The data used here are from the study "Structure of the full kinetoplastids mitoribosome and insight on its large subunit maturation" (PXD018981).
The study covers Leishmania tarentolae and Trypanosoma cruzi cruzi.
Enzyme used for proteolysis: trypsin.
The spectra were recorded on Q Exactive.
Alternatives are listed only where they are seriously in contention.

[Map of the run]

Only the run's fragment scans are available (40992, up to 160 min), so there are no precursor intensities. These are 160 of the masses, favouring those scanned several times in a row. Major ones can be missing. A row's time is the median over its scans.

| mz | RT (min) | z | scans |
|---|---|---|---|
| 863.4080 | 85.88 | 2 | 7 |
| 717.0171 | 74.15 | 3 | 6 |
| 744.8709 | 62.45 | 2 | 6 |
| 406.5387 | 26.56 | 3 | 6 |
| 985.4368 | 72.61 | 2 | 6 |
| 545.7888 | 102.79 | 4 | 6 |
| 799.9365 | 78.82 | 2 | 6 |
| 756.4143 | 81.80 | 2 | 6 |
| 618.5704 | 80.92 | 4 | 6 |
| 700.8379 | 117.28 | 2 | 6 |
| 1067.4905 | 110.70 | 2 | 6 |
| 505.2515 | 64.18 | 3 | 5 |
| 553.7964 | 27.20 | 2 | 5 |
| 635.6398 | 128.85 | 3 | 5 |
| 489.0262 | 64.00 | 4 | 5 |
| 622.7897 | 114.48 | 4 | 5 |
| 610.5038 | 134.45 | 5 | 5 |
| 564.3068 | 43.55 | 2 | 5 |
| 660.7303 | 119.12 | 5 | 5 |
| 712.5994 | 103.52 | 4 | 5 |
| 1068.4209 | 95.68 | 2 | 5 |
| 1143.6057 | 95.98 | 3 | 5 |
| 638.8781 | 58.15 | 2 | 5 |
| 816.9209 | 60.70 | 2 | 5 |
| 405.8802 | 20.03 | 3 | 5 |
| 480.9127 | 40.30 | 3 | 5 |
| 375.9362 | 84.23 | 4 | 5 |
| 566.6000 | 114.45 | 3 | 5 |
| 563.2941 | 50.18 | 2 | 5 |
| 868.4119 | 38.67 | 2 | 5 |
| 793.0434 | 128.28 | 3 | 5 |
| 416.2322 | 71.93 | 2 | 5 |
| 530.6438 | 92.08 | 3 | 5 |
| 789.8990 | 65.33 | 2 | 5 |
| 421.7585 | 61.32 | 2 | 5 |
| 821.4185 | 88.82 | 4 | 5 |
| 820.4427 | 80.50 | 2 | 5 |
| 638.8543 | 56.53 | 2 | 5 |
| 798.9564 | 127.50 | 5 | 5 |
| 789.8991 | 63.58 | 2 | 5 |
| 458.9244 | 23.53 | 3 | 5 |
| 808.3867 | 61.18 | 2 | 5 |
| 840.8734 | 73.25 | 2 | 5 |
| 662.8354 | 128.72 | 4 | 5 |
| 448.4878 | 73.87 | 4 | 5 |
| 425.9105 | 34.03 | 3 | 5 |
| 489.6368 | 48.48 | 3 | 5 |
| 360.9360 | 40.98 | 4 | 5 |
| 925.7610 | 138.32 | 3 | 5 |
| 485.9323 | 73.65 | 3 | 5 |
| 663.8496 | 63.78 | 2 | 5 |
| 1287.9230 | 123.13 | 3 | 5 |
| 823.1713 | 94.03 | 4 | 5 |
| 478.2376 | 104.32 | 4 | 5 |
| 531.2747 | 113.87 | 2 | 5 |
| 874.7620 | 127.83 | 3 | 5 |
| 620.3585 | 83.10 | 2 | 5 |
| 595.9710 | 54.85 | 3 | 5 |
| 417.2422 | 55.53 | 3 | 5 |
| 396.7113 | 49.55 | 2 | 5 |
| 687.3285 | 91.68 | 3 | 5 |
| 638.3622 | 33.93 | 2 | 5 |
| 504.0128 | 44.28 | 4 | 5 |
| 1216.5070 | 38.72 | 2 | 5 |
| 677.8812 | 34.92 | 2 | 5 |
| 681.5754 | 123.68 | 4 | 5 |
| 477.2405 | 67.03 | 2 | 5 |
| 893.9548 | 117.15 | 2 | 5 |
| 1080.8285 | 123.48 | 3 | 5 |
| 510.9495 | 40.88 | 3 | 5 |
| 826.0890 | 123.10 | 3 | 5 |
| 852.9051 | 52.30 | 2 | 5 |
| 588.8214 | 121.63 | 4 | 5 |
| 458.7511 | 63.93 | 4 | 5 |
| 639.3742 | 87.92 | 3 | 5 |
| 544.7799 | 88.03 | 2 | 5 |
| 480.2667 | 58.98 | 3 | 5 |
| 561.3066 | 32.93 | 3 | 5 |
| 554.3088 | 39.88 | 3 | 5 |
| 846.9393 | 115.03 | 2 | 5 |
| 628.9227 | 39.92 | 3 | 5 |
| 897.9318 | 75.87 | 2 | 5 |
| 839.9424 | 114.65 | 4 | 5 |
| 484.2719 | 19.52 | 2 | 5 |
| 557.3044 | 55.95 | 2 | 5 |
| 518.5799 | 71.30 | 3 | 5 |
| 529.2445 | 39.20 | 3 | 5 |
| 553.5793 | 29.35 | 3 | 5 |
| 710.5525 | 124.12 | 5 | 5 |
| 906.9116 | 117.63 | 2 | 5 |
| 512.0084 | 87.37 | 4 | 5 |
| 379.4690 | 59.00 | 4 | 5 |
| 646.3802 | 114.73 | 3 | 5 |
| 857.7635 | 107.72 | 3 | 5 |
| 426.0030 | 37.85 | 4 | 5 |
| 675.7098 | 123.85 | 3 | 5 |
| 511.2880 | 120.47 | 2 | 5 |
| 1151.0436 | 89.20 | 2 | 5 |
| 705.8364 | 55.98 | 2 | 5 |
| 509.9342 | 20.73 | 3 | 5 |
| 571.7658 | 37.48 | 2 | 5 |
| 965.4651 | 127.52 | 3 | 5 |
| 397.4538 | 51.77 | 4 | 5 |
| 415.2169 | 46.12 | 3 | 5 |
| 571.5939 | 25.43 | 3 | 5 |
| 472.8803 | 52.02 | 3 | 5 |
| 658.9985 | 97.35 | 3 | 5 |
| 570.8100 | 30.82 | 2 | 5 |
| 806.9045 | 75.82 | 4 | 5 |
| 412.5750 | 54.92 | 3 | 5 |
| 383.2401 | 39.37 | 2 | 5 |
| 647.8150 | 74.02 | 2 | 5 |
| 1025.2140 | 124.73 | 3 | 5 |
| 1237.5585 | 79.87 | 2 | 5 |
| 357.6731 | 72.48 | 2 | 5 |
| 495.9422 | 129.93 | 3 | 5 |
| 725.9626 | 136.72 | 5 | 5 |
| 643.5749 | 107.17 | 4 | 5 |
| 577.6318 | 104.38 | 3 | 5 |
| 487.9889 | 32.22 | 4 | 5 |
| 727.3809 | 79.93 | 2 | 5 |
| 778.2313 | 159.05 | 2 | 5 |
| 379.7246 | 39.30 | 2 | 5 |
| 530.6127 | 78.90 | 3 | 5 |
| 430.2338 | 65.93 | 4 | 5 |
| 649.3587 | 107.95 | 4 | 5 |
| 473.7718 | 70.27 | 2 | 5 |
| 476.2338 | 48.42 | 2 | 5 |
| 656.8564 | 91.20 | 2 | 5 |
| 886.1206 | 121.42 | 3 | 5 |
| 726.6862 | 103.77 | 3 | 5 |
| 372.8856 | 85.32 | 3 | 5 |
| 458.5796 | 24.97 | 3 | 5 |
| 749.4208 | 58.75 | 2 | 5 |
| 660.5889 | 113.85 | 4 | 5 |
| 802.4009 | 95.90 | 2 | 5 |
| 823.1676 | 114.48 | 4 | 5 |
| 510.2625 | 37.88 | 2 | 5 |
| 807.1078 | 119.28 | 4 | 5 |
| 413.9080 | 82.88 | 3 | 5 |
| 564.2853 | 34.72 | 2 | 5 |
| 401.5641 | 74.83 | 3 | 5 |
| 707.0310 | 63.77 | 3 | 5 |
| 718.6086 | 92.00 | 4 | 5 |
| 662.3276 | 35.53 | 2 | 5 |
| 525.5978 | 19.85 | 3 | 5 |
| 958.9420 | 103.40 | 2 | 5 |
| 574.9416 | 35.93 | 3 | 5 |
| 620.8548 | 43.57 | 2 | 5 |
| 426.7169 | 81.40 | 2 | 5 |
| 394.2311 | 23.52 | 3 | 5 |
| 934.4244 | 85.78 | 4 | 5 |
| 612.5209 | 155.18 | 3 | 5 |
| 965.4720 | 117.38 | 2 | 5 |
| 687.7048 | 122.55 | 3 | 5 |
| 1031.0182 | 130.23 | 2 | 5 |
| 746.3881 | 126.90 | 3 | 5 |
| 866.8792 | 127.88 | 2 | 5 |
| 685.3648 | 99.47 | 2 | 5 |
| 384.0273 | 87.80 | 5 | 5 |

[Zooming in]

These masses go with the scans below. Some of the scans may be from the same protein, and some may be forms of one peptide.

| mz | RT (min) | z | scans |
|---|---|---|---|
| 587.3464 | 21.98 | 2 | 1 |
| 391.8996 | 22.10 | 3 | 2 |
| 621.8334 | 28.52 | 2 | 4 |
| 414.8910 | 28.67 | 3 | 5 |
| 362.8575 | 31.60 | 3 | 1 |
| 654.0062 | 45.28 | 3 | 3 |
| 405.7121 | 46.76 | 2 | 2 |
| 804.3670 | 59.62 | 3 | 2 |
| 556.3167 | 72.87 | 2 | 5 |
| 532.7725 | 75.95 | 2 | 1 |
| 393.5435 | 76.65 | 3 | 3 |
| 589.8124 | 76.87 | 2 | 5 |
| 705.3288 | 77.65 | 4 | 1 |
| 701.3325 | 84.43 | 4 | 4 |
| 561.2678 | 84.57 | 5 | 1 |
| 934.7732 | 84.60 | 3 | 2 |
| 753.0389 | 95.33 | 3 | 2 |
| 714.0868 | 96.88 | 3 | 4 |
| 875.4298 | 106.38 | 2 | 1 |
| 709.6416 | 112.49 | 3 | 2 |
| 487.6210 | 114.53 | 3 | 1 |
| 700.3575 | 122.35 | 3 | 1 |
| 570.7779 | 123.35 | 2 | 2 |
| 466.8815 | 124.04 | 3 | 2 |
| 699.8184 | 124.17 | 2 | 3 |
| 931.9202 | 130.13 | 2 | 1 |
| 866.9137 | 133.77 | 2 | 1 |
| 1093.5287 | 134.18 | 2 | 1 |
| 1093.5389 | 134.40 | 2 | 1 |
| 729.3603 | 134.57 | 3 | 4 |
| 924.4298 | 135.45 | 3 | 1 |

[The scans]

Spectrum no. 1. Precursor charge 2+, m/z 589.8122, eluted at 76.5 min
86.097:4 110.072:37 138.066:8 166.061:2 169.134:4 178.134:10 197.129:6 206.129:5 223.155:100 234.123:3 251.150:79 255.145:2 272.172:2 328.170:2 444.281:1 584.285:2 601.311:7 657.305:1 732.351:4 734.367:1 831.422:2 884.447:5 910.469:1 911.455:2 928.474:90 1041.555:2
Fragment matches:
272.172	y2
601.311	y5
732.351	y6
831.422	y7
928.474	y8
1041.555	y9
251.150	b2
255.145	y2-NH3
584.285	y5-NH3
910.469	y8-H2O
911.455	y8-NH3
223.155	a2
169.134	internal PV-CO
197.129	internal PV
328.170	internal PVM
657.305	internal PVMPMT
86.097	imm L/I
110.072	imm H
Ranking:
- HLPVMPMTPR (confident, 99%)
From: Uncharacterized protein (LtaPh_2807600, A0A640KKH6)

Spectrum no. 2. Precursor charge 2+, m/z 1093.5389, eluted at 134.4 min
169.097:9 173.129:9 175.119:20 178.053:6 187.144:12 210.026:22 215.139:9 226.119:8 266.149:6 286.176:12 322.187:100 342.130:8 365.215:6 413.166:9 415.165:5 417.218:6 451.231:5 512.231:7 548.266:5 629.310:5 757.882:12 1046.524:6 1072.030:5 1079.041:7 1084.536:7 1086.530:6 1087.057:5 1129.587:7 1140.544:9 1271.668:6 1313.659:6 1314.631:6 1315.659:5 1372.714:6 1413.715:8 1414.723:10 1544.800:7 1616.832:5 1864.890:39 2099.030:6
Fragment matches:
175.119	y1
322.187	y2
1140.544	y9
757.882	y12 2+
1046.524	b9
1864.890	b16
173.129	a2
1084.536	prec-H2O 2+
Ranking:
- TVLNEDFARPSFWVSDFR (tentative, 60%)
From: Uncharacterized protein (LtaPh_2807600, A0A640KKH6), if the peptide is right

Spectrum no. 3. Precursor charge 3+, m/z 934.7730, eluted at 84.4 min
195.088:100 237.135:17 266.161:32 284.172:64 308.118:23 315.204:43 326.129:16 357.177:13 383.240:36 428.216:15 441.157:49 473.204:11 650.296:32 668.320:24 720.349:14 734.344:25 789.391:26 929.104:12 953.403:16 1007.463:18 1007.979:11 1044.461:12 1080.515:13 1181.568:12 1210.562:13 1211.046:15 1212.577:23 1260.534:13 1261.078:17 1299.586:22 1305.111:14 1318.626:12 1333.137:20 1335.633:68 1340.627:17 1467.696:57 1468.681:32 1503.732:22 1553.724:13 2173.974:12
Fragment matches:
284.172	y2
383.240	y3
789.391	y7
1080.515	y9
1181.568	y10
1335.633	y12
668.320	y12 2+
1503.732	y14
1333.137	y25 2+
195.088	b2
326.129	b3
441.157	b4
473.204	b8 2+
1044.461	b9
1212.577	b11
1299.586	b12
650.296	b12 2+
1467.696	b14
734.344	b14 2+
1007.463	b19 2+
266.161	y2-H2O
1318.626	y12-NH3
308.118	b3-H2O
929.104	prec-NH3 3+
237.135	internal VH
Ranking:
- HGMDYQGRVPASPAPGTYQGFSDVHK (confident, 99%)
From: Uncharacterized protein (LtaPh_2807600, A0A640KKH6)

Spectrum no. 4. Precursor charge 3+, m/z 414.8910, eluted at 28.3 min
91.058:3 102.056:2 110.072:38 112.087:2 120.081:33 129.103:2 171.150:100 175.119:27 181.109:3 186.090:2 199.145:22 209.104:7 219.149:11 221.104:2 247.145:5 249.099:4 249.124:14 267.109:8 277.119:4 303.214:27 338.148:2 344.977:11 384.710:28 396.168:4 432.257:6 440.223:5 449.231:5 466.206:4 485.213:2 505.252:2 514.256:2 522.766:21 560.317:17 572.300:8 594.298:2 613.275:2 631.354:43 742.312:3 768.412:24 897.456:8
Fragment matches:
175.119	y1
303.214	y2
432.257	y3
560.317	y4
631.354	y5
768.412	y6
384.710	y6 2+
897.456	y7
449.231	y7 2+
522.766	y8 2+
572.300	y9 2+
199.145	b2
440.223	y7-H2O 2+
514.256	y8-NH3 2+
171.150	a2
181.109	internal HA-CO
209.104	internal HA
219.149	internal VF-CO
247.145	internal VF
249.099	internal EH-H2O
249.124	internal FE-CO
267.109	internal EH
277.119	internal FE
338.148	internal EHA
466.206	internal EHAQ
485.213	internal FEHA
102.056	imm E
110.072	imm H
112.087	imm R-NH3
120.081	imm F
Ranking:
- VVFEHAQEKR (confident, 99%)
From: Uncharacterized protein (LtaPh_2807600, A0A640KKH6)

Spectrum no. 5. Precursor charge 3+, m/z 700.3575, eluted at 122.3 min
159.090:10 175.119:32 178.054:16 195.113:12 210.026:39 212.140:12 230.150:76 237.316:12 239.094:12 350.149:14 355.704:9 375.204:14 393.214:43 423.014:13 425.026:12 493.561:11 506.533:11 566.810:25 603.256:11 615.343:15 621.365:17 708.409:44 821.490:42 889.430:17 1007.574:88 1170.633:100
Fragment matches: -
Ranking: unassigned

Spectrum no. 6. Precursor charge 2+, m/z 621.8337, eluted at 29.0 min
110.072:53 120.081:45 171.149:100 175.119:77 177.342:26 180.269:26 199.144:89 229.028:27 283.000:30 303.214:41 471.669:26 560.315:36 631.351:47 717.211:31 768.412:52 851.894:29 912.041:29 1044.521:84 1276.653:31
Same neutral mass as scan 4, in a different charge state. The peaks in common include that scan's b2, y1, y2, y4, y5 and y6.
Fragment matches:
175.119	y1
303.214	y2
560.315	y4
631.351	y5
768.412	y6
1044.521	y8
199.144	b2
171.149	a2
110.072	imm H
120.081	imm F
Ranking:
- VVFEHAQEKR (confident, 99%)
From: Uncharacterized protein (LtaPh_2807600, A0A640KKH6)

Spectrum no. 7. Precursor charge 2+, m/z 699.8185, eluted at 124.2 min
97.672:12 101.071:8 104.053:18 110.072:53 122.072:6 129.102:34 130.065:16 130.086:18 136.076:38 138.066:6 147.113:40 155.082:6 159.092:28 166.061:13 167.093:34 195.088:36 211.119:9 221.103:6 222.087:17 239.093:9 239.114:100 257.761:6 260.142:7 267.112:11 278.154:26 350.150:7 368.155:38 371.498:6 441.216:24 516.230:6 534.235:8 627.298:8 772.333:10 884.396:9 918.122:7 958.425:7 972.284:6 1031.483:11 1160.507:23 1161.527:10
Fragment matches:
147.113	y1
278.154	y2
441.216	y3
627.298	y4
884.396	y6
1031.483	y7
1160.507	y8
239.114	b2
368.155	b3
772.333	b6
958.425	b7
129.102	y1-H2O
130.086	y1-NH3
260.142	y2-H2O
221.103	b2-H2O
350.150	b3-H2O
211.119	a2
534.235	internal EFWA
104.053	imm M
110.072	imm H
136.076	imm Y
159.092	imm W
Ranking:
- THEFWAWYMK (confident, 99%)
From: Uncharacterized protein (LtaPh_2807600, A0A640KKH6)

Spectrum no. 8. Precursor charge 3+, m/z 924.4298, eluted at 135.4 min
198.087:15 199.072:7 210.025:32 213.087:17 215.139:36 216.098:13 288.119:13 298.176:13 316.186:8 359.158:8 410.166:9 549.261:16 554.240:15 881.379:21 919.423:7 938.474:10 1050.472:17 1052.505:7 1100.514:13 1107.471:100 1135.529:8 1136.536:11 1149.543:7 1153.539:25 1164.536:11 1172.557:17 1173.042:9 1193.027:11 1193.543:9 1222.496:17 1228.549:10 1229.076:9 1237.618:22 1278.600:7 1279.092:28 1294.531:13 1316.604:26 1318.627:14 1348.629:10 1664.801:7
Fragment matches:
881.379	y7
1107.471	y9
554.240	y9 2+
1222.496	y10
1172.557	y20 2+
1278.600	y22 2+
216.098	b2
1664.801	b15
198.087	b2-H2O
199.072	b2-NH3
410.166	b4-H2O
1149.543	b10-NH3
1348.629	b12-NH3
213.087	internal PD
288.119	internal ETG
Ranking:
- QSPDPIDRAWAQLADPETGC[+57.0215]AWMR (fairly confident, 90%)
From: Nudix hydrolase domain-containing protein (LtaPh_3226300, A0A640KVK5)

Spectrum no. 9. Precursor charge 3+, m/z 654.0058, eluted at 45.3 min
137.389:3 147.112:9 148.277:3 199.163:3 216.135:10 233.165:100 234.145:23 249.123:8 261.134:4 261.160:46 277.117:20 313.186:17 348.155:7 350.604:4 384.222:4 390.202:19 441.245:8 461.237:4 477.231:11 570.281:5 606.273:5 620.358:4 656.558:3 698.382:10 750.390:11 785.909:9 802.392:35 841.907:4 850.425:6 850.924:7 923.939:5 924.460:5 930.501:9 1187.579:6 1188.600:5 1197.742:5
Fragment matches:
147.112	y1
234.145	y2
477.231	y4
606.273	y5
802.392	y7
930.501	y8
1187.579	y10
750.390	y13 2+
785.909	y14 2+
850.425	y15 2+
261.160	b2
390.202	b3
461.237	b4
216.135	y2-H2O
841.907	y15-NH3 2+
233.165	a2
249.123	internal FE-CO
277.117	internal FE
313.186	internal PSK
348.155	internal FEA
384.222	internal APSK
441.245	internal PSKQ
698.382	internal PSKQEK
850.924	y15 2+ M+1
Ranking:
- IFEAPSKQEKPVENESK (confident, 99%)
From: Protein P18, mitochondrial (Q25423)

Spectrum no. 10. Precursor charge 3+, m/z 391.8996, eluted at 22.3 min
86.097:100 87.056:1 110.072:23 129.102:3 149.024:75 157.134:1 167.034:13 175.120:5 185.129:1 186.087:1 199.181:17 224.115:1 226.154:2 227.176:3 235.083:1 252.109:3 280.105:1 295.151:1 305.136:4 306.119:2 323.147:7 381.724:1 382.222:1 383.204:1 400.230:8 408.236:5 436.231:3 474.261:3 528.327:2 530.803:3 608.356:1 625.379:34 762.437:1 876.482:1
Fragment matches:
175.120	y1
400.230	y3
528.327	y4
625.379	y5
762.437	y6
381.724	y6 2+
876.482	y7
474.261	y8 2+
530.803	y9 2+
227.176	b2
382.222	y3-H2O
383.204	y3-NH3
608.356	y5-NH3
199.181	a2
157.134	internal LA-CO
185.129	internal LA
186.087	internal AN
224.115	internal NH-CO
226.154	internal PK
252.109	internal NH
323.147	internal ANH
436.231	internal LANH
86.097	imm L/I
87.056	imm N
110.072	imm H
Ranking:
- ILANHPKPQR (fairly confident, 85%)
- LLANHPKPQR (doubtful, 10%)
From: Uncharacterized protein (LtaPh_2807600, A0A640KKH6)

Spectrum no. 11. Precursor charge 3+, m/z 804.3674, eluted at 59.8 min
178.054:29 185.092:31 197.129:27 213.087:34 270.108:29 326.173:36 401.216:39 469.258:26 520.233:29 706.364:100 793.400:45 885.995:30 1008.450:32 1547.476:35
Fragment matches:
401.216	y3
706.364	y6
793.400	y7
213.087	b2-H2O
270.108	b3-H2O
185.092	internal SP
197.129	internal VP
326.173	internal PVE
Ranking:
- ETGSSASGDRDVPVEMSPAHPER (tentative, 60%)
From: Uncharacterized protein (LtaPh_2716400, A0A640KKM9), if the peptide is right

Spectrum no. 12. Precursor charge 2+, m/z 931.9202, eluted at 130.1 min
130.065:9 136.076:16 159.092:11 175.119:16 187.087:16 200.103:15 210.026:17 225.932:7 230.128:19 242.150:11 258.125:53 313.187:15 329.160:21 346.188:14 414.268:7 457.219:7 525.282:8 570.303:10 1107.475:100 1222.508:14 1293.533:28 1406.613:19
Fragment matches:
175.119	y1
1107.475	y9
1222.508	y10
1293.533	y11
1406.613	y12
258.125	b2
329.160	b3
457.219	b4
570.303	b5
230.128	a2
200.103	internal AQ
242.150	internal QL
313.187	internal AQL
159.092	imm W
Ranking:
- AWAQLADPETGC[+57.0215]AWMR (fairly confident, 90%)
From: Nudix hydrolase domain-containing protein (LtaPh_3226300, A0A640KVK5)

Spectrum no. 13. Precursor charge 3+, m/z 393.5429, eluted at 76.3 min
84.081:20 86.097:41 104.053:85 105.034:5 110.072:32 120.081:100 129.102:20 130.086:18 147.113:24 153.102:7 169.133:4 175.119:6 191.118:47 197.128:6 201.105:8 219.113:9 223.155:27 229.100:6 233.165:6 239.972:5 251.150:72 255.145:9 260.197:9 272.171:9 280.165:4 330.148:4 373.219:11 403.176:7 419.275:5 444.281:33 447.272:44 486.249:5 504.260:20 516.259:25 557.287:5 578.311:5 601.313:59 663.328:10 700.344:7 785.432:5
Same neutral mass as scan 1, in a different charge state and at about the same time. The peaks in common include that scan's b2, y2 and y5.
Fragment matches:
175.119	y1
272.171	y2
373.219	y3
504.260	y4
601.313	y5
251.150	b2
447.272	b4
578.311	b5
255.145	y2-NH3
486.249	y4-H2O
223.155	a2
419.275	a4
169.133	internal PV-CO
197.128	internal PV
201.105	internal MP-CO
229.100	internal MP
330.148	internal PMT
86.097	imm L/I
104.053	imm M
110.072	imm H
Ranking:
- HLPVMPMTPR (confident, 99%)
From: Uncharacterized protein (LtaPh_2807600, A0A640KKH6)

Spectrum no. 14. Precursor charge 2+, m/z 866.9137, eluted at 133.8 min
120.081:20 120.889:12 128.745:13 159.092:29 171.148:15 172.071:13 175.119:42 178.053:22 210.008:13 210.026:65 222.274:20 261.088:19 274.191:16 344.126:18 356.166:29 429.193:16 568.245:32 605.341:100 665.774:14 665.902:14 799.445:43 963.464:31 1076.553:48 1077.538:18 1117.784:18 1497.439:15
Fragment matches:
175.119	y1
274.191	y2
605.341	y5
963.464	y8
1076.553	y9
356.166	b3
568.245	b5-H2O
Ranking:
- [-17.0265]-QLMETALDQDPAYVR (fairly confident, 90%)
From: Nudix hydrolase domain-containing protein (LtaPh_3226300, A0A640KVK5)

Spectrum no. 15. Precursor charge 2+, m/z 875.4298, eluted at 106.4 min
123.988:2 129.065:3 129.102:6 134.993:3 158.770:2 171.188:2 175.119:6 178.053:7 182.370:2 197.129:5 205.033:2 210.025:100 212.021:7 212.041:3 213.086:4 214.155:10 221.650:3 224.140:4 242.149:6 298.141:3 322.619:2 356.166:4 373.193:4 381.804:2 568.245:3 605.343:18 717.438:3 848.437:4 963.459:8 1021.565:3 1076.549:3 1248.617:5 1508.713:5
Relative to scan 14, the neutral mass is about 17.03 Da heavier. The peaks in common include that scan's y1, y5, y8 and y9. Moved by the same mass: scan 14's b3 to 373.193.
Fragment matches:
175.119	y1
605.343	y5
848.437	y7
963.459	y8
1076.549	y9
1248.617	y11
1508.713	y13
242.149	b2
373.193	b3
224.140	b2-H2O
356.166	b3-NH3
214.155	a2
Ranking:
- QLMETALDQDPAYVR (confident, 99%)
From: Nudix hydrolase domain-containing protein (LtaPh_3226300, A0A640KVK5)

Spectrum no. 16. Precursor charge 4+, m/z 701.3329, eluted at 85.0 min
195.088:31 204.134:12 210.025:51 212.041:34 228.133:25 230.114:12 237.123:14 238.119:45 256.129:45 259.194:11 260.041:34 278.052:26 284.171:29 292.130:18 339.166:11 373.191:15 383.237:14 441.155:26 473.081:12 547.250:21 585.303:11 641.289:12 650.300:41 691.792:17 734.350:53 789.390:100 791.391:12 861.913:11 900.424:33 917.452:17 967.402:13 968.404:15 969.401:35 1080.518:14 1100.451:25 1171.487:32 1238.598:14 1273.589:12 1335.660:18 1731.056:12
Same neutral mass as scan 3, at another charge. The peaks in common include scan 3's b2, b4, b12 2+, b14 2+, y2, y3, y7 and y9.
Fragment matches:
284.171	y2
383.237	y3
585.303	y5
789.390	y7
917.452	y8
1080.518	y9
1238.598	y11
195.088	b2
441.155	b4
650.300	b12 2+
734.350	b14 2+
861.913	b17 2+
900.424	y8-NH3
641.289	b12-H2O 2+
238.119	internal PAS-H2O
256.129	internal PAS
292.130	internal YQ
547.250	internal PGTYQ
Ranking:
- HGMDYQGRVPASPAPGTYQGFSDVHK (fairly confident, 90%)
From: Uncharacterized protein (LtaPh_2807600, A0A640KKH6)

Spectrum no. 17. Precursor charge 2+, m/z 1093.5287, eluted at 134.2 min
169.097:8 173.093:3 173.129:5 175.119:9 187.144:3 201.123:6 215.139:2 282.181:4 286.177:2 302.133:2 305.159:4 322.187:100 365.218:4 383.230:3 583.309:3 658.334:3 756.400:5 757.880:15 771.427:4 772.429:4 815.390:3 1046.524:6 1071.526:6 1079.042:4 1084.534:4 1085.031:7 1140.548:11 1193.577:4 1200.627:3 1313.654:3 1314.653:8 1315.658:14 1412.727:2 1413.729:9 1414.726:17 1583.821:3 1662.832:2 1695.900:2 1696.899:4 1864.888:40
Fragment matches:
175.119	y1
322.187	y2
1140.548	y9
757.880	y12 2+
815.390	y13 2+
201.123	b2
1046.524	b9
1662.832	b14
1864.888	b16
305.159	y2-NH3
173.129	a2
1084.534	prec-H2O 2+
1085.031	prec-NH3 2+
302.133	internal VSD
Ranking:
- TVLNEDFARPSFWVSDFR (leaning, 80%)
From: Uncharacterized protein (LtaPh_2807600, A0A640KKH6), if the peptide is right

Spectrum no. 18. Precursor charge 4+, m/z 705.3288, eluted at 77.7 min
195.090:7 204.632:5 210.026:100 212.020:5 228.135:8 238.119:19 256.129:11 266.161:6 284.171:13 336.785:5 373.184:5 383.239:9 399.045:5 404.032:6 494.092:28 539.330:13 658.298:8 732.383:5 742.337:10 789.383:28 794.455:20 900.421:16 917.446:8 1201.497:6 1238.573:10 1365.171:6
Against scan 16, this peptide measures about 15.98 Da heavier. Shared peaks include that scan's b2, y2, y3, y7, y8 and y11. Moved by the same mass, divided by the ion's charge: scan 16's b12 2+ to 658.298, b14 2+ to 742.337.
Fragment matches:
284.171	y2
383.239	y3
789.383	y7
917.446	y8
1238.573	y11
195.090	b2
658.298	b12 2+
742.337	b14 2+
266.161	y2-H2O
900.421	y8-NH3
238.119	internal PAS-H2O
256.129	internal PAS
Ranking:
- HGM[+15.9949]DYQGRVPASPAPGTYQGFSDVHK (fairly confident, 90%)
From: Uncharacterized protein (LtaPh_2807600, A0A640KKH6)

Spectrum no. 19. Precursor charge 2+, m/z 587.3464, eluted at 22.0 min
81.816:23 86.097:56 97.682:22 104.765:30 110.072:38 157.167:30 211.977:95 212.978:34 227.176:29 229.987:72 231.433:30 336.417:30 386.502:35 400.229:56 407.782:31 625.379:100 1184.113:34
Same neutral mass as scan 10, at another charge and at about the same time. The peaks in common include scan 10's b2, y3 and y5.
Fragment matches:
400.229	y3
625.379	y5
227.176	b2
86.097	imm L/I
110.072	imm H
Ranking:
- ILANHPKPQR (leaning, 80%)
- LLANHPKPQR (doubtful, 10%)
From: Uncharacterized protein (LtaPh_2807600, A0A640KKH6)

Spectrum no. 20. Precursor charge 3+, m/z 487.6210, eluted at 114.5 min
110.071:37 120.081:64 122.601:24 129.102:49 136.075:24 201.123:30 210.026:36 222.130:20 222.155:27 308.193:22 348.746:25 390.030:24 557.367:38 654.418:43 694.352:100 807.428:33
Fragment matches:
557.367	y5
654.418	y6
694.352	b6
807.428	b7
129.102	y1-H2O
201.123	a2
Ranking:
- DLRPPDIPPISLK (fairly confident, 90%)
From: Nudix hydrolase domain-containing protein (LtaPh_3226300, A0A640KVK5)

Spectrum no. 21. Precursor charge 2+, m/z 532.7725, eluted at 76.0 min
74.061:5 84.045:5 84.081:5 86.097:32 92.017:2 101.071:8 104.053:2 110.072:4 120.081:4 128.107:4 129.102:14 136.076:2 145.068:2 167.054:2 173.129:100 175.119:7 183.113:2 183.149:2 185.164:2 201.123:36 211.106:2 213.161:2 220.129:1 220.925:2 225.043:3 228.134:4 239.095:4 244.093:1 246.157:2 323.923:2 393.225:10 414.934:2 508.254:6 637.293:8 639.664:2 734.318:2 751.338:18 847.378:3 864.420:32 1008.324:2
Fragment matches:
175.119	y1
246.157	y2
393.225	y3
508.254	y4
637.293	y5
751.338	y6
864.420	y7
201.123	b2
734.318	y6-NH3
183.113	b2-H2O
74.061	a1
173.129	a2
185.164	internal VL-CO
213.161	internal VL
228.134	internal LN
244.093	internal NE
84.045	imm E-H2O
86.097	imm L/I
120.081	imm F
Ranking:
- TVLNEDFAR (confident, 99%)
From: Uncharacterized protein (LtaPh_2807600, A0A640KKH6)

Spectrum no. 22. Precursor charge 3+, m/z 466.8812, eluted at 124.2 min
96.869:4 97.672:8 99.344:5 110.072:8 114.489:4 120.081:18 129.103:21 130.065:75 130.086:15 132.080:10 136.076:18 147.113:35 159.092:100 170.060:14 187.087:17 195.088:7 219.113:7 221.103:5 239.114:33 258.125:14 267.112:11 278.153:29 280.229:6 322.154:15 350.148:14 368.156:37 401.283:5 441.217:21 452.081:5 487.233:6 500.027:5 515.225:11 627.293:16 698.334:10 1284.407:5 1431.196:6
Same neutral mass as scan 7, in a different charge state and at about the same time. Recurring here: that scan's b2, b3, y1, y2, y3 and y4.
Fragment matches:
147.113	y1
278.153	y2
441.217	y3
627.293	y4
698.334	y5
239.114	b2
368.156	b3
515.225	b4
129.103	y1-H2O
130.086	y1-NH3
221.103	b2-H2O
350.148	b3-H2O
487.233	a4
258.125	internal WA
110.072	imm H
120.081	imm F
136.076	imm Y
159.092	imm W
Ranking:
- THEFWAWYMK (confident, 99%)
From: Uncharacterized protein (LtaPh_2807600, A0A640KKH6)

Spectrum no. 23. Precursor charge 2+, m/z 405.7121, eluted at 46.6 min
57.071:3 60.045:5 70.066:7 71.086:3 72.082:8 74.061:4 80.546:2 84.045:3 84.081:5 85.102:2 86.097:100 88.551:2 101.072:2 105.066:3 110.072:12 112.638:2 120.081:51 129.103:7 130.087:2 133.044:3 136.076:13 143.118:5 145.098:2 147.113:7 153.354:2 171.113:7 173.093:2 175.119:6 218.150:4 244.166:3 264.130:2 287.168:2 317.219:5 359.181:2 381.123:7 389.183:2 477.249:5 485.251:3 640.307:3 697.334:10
Fragment matches:
147.113	y1
218.150	y2
317.219	y3
477.249	y4
640.307	y5
697.334	y6
171.113	b2
129.103	y1-H2O
130.087	y1-NH3
143.118	a2
381.123	internal GYC[+57.0215]
72.082	imm V
84.081	imm K-NH3
86.097	imm L/I
133.044	imm C(cam)
136.076	imm Y
Ranking:
- LGYC[+57.0215]VAK (confident, 99%)
From: Protein P18, mitochondrial (Q25423)

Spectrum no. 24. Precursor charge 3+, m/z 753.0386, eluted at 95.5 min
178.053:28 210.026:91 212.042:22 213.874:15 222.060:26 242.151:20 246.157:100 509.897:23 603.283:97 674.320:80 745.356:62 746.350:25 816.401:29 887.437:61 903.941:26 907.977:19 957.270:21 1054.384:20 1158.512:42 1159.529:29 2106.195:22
Fragment matches:
246.157	y2
603.283	y7
674.320	y8
745.356	y9
816.401	y10
887.437	y11
1158.512	b12
242.151	internal VAA
Ranking:
- LMREEAGAGGDALVAAAAGGAGDAR (fairly confident, 90%)
From: Uncharacterized protein (LtaPh_2716400, A0A640KKM9)

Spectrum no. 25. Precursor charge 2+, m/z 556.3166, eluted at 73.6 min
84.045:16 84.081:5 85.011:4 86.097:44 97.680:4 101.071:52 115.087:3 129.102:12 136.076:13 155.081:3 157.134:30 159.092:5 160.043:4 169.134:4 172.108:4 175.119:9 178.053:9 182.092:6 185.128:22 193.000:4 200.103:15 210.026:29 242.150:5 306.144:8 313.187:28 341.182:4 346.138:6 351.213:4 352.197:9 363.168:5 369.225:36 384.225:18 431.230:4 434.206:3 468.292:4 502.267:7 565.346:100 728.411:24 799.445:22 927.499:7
Fragment matches:
175.119	y1
369.225	y3
468.292	y4
565.346	y5
728.411	y6
799.445	y7
927.499	y8
185.128	b2
313.187	b3
384.225	b4
351.213	y3-H2O
352.197	y3-NH3
157.134	a2
172.108	internal QA-CO
200.103	internal QA
242.150	internal LQ
363.168	internal QAY
431.230	internal AYPV
84.045	imm Q-NH3
86.097	imm L/I
101.071	imm Q
136.076	imm Y
Ranking:
- ALQAYPVPPR (confident, 99%)
From: Uncharacterized protein (LtaPh_2807600, A0A640KKH6)

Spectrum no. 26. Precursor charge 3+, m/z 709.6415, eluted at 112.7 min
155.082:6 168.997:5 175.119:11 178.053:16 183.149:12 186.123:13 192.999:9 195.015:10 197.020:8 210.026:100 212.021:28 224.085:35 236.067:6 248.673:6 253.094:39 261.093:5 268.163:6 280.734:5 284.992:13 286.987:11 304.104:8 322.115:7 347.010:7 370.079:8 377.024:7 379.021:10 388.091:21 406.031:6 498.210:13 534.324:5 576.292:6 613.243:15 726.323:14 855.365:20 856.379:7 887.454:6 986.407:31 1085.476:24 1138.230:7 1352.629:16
Fragment matches: -
Ranking: unidentified

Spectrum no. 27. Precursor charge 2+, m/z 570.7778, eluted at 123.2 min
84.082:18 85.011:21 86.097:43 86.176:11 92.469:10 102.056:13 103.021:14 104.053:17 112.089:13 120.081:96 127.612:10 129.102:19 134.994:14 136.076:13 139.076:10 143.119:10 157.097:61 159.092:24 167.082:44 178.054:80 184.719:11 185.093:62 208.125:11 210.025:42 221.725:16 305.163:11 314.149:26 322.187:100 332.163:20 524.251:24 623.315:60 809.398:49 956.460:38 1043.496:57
Fragment matches:
322.187	y2
524.251	y4
623.315	y5
809.398	y6
956.460	y7
1043.496	y8
185.093	b2
332.163	b3
305.163	y2-NH3
167.082	b2-H2O
314.149	b3-H2O
157.097	a2
112.089	imm R-NH3
120.081	imm F
159.092	imm W
Ranking:
- PSFWVSDFR (confident, 99%)
From: Uncharacterized protein (LtaPh_2807600, A0A640KKH6)

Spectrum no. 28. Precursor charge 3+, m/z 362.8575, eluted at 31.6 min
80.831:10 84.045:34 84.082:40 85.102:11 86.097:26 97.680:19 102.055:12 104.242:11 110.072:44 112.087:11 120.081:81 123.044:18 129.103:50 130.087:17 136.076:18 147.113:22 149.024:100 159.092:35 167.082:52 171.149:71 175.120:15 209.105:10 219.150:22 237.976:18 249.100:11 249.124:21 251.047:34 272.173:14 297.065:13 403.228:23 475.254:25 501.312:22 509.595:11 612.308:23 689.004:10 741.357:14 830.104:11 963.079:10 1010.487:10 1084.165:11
Fragment matches:
147.113	y1
741.357	y6
475.254	b4
612.308	b5
129.103	y1-H2O
130.087	y1-NH3
171.149	a2
84.045	imm E-H2O
84.082	imm K-NH3
102.055	imm E
110.072	imm H
120.081	imm F
Ranking:
- VVFEHAQEK (confident, 99%)
From: Uncharacterized protein (LtaPh_2807600, A0A640KKH6)

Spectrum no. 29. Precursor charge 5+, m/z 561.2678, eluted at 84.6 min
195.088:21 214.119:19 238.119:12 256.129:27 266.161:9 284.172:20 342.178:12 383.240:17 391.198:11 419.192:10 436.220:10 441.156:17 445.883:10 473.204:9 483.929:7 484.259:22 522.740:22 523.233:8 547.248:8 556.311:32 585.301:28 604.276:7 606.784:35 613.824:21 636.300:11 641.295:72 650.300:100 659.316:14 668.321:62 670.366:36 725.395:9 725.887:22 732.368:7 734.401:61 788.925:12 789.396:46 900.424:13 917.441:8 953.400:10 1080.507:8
The same neutral mass as scan 16, in a different charge state and at about the same time. Shared peaks include scan 16's b4, b12 2+, y2, y3, y5, y7, y8 and y9.
Fragment matches:
284.172	y2
383.240	y3
585.301	y5
732.368	y6
789.396	y7
917.441	y8
1080.507	y9
668.321	y12 2+
445.883	y12 3+
195.088	b2
441.156	b4
473.204	b8 2+
522.740	b9 2+
606.784	b11 2+
650.300	b12 2+
266.161	y2-H2O
900.424	y8-NH3
659.316	y12-H2O 2+
641.295	b12-H2O 2+
238.119	internal PAS-H2O
256.129	internal PAS
419.192	internal PGTY
547.248	internal PGTYQ
604.276	internal PGTYQG
Ranking:
- HGMDYQGRVPASPAPGTYQGFSDVHK (confident, 99%)
From: Uncharacterized protein (LtaPh_2807600, A0A640KKH6)

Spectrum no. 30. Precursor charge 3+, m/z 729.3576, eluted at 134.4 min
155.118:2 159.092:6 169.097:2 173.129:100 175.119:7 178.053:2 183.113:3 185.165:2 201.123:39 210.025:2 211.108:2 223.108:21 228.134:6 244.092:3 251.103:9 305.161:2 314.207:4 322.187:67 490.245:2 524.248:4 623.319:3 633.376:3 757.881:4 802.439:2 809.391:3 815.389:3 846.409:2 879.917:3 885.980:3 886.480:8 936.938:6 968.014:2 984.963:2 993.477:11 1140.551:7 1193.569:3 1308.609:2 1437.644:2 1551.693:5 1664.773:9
Relative to scan 27, the neutral mass is about 1045.51 Da heavier. The peaks in common include scan 27's y2, y4, y5 and y6.
Fragment matches:
175.119	y1
322.187	y2
524.248	y4
623.319	y5
809.391	y6
1140.551	y9
757.881	y12 2+
815.389	y13 2+
879.917	y14 2+
936.938	y15 2+
993.477	y16 2+
201.123	b2
314.207	b3
305.161	y2-NH3
984.963	y16-NH3 2+
183.113	b2-H2O
173.129	a2
228.134	internal LN
244.092	internal NE
490.245	internal DFAR
159.092	imm W
Ranking:
- TVLNEDFARPSFWVSDFR (confident, 99%)
From: Uncharacterized protein (LtaPh_2807600, A0A640KKH6)

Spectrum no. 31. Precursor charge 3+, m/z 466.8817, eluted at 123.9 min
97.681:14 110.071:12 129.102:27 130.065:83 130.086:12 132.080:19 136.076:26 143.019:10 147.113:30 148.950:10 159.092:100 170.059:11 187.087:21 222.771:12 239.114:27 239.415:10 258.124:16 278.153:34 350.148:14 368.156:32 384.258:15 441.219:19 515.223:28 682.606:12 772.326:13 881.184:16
Same neutral mass as scan 7, in a different charge state and at about the same time. Recurring here: scan 7's b2, b3, y1, y2 and y3.
Fragment matches:
147.113	y1
278.153	y2
441.219	y3
239.114	b2
368.156	b3
515.223	b4
129.102	y1-H2O
130.086	y1-NH3
350.148	b3-H2O
258.124	internal WA
110.071	imm H
136.076	imm Y
159.092	imm W
Ranking:
- THEFWAWYMK (confident, 99%)
From: Uncharacterized protein (LtaPh_2807600, A0A640KKH6)

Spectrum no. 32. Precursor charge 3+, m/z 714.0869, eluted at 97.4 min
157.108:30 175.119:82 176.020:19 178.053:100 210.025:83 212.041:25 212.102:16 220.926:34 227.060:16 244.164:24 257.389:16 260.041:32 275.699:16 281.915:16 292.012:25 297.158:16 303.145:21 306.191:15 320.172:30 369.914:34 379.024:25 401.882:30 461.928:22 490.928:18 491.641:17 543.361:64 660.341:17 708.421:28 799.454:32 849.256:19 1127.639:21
Fragment matches: -
Ranking: unknown

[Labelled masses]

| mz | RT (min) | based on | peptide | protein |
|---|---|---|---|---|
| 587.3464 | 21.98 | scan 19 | ILANHPKPQR (I or L uncertain) | Uncharacterized protein (A0A640KKH6) |
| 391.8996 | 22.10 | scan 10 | ILANHPKPQR | Uncharacterized protein (A0A640KKH6) |
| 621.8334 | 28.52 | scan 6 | VVFEHAQEKR | Uncharacterized protein (A0A640KKH6) |
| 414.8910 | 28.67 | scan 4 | VVFEHAQEKR | Uncharacterized protein (A0A640KKH6) |
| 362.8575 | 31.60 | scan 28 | VVFEHAQEK | Uncharacterized protein (A0A640KKH6) |
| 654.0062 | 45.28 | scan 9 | IFEAPSKQEKPVENESK | Protein P18, mitochondrial (Q25423) |
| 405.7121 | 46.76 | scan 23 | LGYC[+57.0215]VAK | Protein P18, mitochondrial (Q25423) |
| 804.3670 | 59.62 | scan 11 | ETGSSASGDRDVPVEMSPAHPER (uncertain) | Uncharacterized protein (A0A640KKM9), if the peptide is right |
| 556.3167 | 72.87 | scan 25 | ALQAYPVPPR | Uncharacterized protein (A0A640KKH6) |
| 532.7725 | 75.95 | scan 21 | TVLNEDFAR | Uncharacterized protein (A0A640KKH6) |
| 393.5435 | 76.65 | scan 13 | HLPVMPMTPR | Uncharacterized protein (A0A640KKH6) |
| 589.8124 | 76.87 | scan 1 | HLPVMPMTPR | Uncharacterized protein (A0A640KKH6) |
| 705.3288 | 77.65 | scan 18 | HGM[+15.9949]DYQGRVPASPAPGTYQGFSDVHK | Uncharacterized protein (A0A640KKH6) |
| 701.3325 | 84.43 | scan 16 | HGMDYQGRVPASPAPGTYQGFSDVHK | Uncharacterized protein (A0A640KKH6) |
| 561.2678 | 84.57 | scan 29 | HGMDYQGRVPASPAPGTYQGFSDVHK | Uncharacterized protein (A0A640KKH6) |
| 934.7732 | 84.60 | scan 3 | HGMDYQGRVPASPAPGTYQGFSDVHK | Uncharacterized protein (A0A640KKH6) |
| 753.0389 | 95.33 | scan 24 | LMREEAGAGGDALVAAAAGGAGDAR | Uncharacterized protein (A0A640KKM9) |
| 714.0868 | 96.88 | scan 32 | not assigned | - |
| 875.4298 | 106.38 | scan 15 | QLMETALDQDPAYVR | Nudix hydrolase domain-containing protein (A0A640KVK5) |
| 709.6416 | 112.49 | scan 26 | not assigned | - |
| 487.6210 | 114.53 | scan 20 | DLRPPDIPPISLK | Nudix hydrolase domain-containing protein (A0A640KVK5) |
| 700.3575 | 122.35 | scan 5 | not assigned | - |
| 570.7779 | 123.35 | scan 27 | PSFWVSDFR | Uncharacterized protein (A0A640KKH6) |
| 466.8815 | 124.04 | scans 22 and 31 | THEFWAWYMK | Uncharacterized protein (A0A640KKH6) |
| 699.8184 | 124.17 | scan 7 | THEFWAWYMK | Uncharacterized protein (A0A640KKH6) |
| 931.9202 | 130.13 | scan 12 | AWAQLADPETGC[+57.0215]AWMR | Nudix hydrolase domain-containing protein (A0A640KVK5) |
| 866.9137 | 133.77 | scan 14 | [-17.0265]-QLMETALDQDPAYVR | Nudix hydrolase domain-containing protein (A0A640KVK5) |
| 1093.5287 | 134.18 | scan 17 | TVLNEDFARPSFWVSDFR (uncertain) | Uncharacterized protein (A0A640KKH6), if the peptide is right |
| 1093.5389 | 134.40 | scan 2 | TVLNEDFARPSFWVSDFR (uncertain) | Uncharacterized protein (A0A640KKH6), if the peptide is right |
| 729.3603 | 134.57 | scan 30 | TVLNEDFARPSFWVSDFR | Uncharacterized protein (A0A640KKH6) |
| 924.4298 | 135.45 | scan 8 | QSPDPIDRAWAQLADPETGC[+57.0215]AWMR | Nudix hydrolase domain-containing protein (A0A640KVK5) |

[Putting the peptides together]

- Scans 1, 3, 4, 6, 7, 10, 13, 16, 18, 19, 21, 22, 25, 27, 28, 29, 30 and 31: 10 peptides of Uncharacterized protein (LtaPh_2807600, A0A640KKH6). These scans cover residues 12-21, 44-61, 68-103, 107-126 and 145-154 of its 185 residues. Scans 2 and 17 may belong here too.
- Scans 8, 12, 14, 15 and 20: 4 peptides of Nudix hydrolase domain-containing protein (LtaPh_3226300, A0A640KVK5). These scans cover residues 256-270, 307-319 and 405-428 of its 512 residues.
- Scans 9 and 23: 2 peptides of Protein P18, mitochondrial (Q25423). These scans cover residues 79-95 and 134-140 of its 187 residues.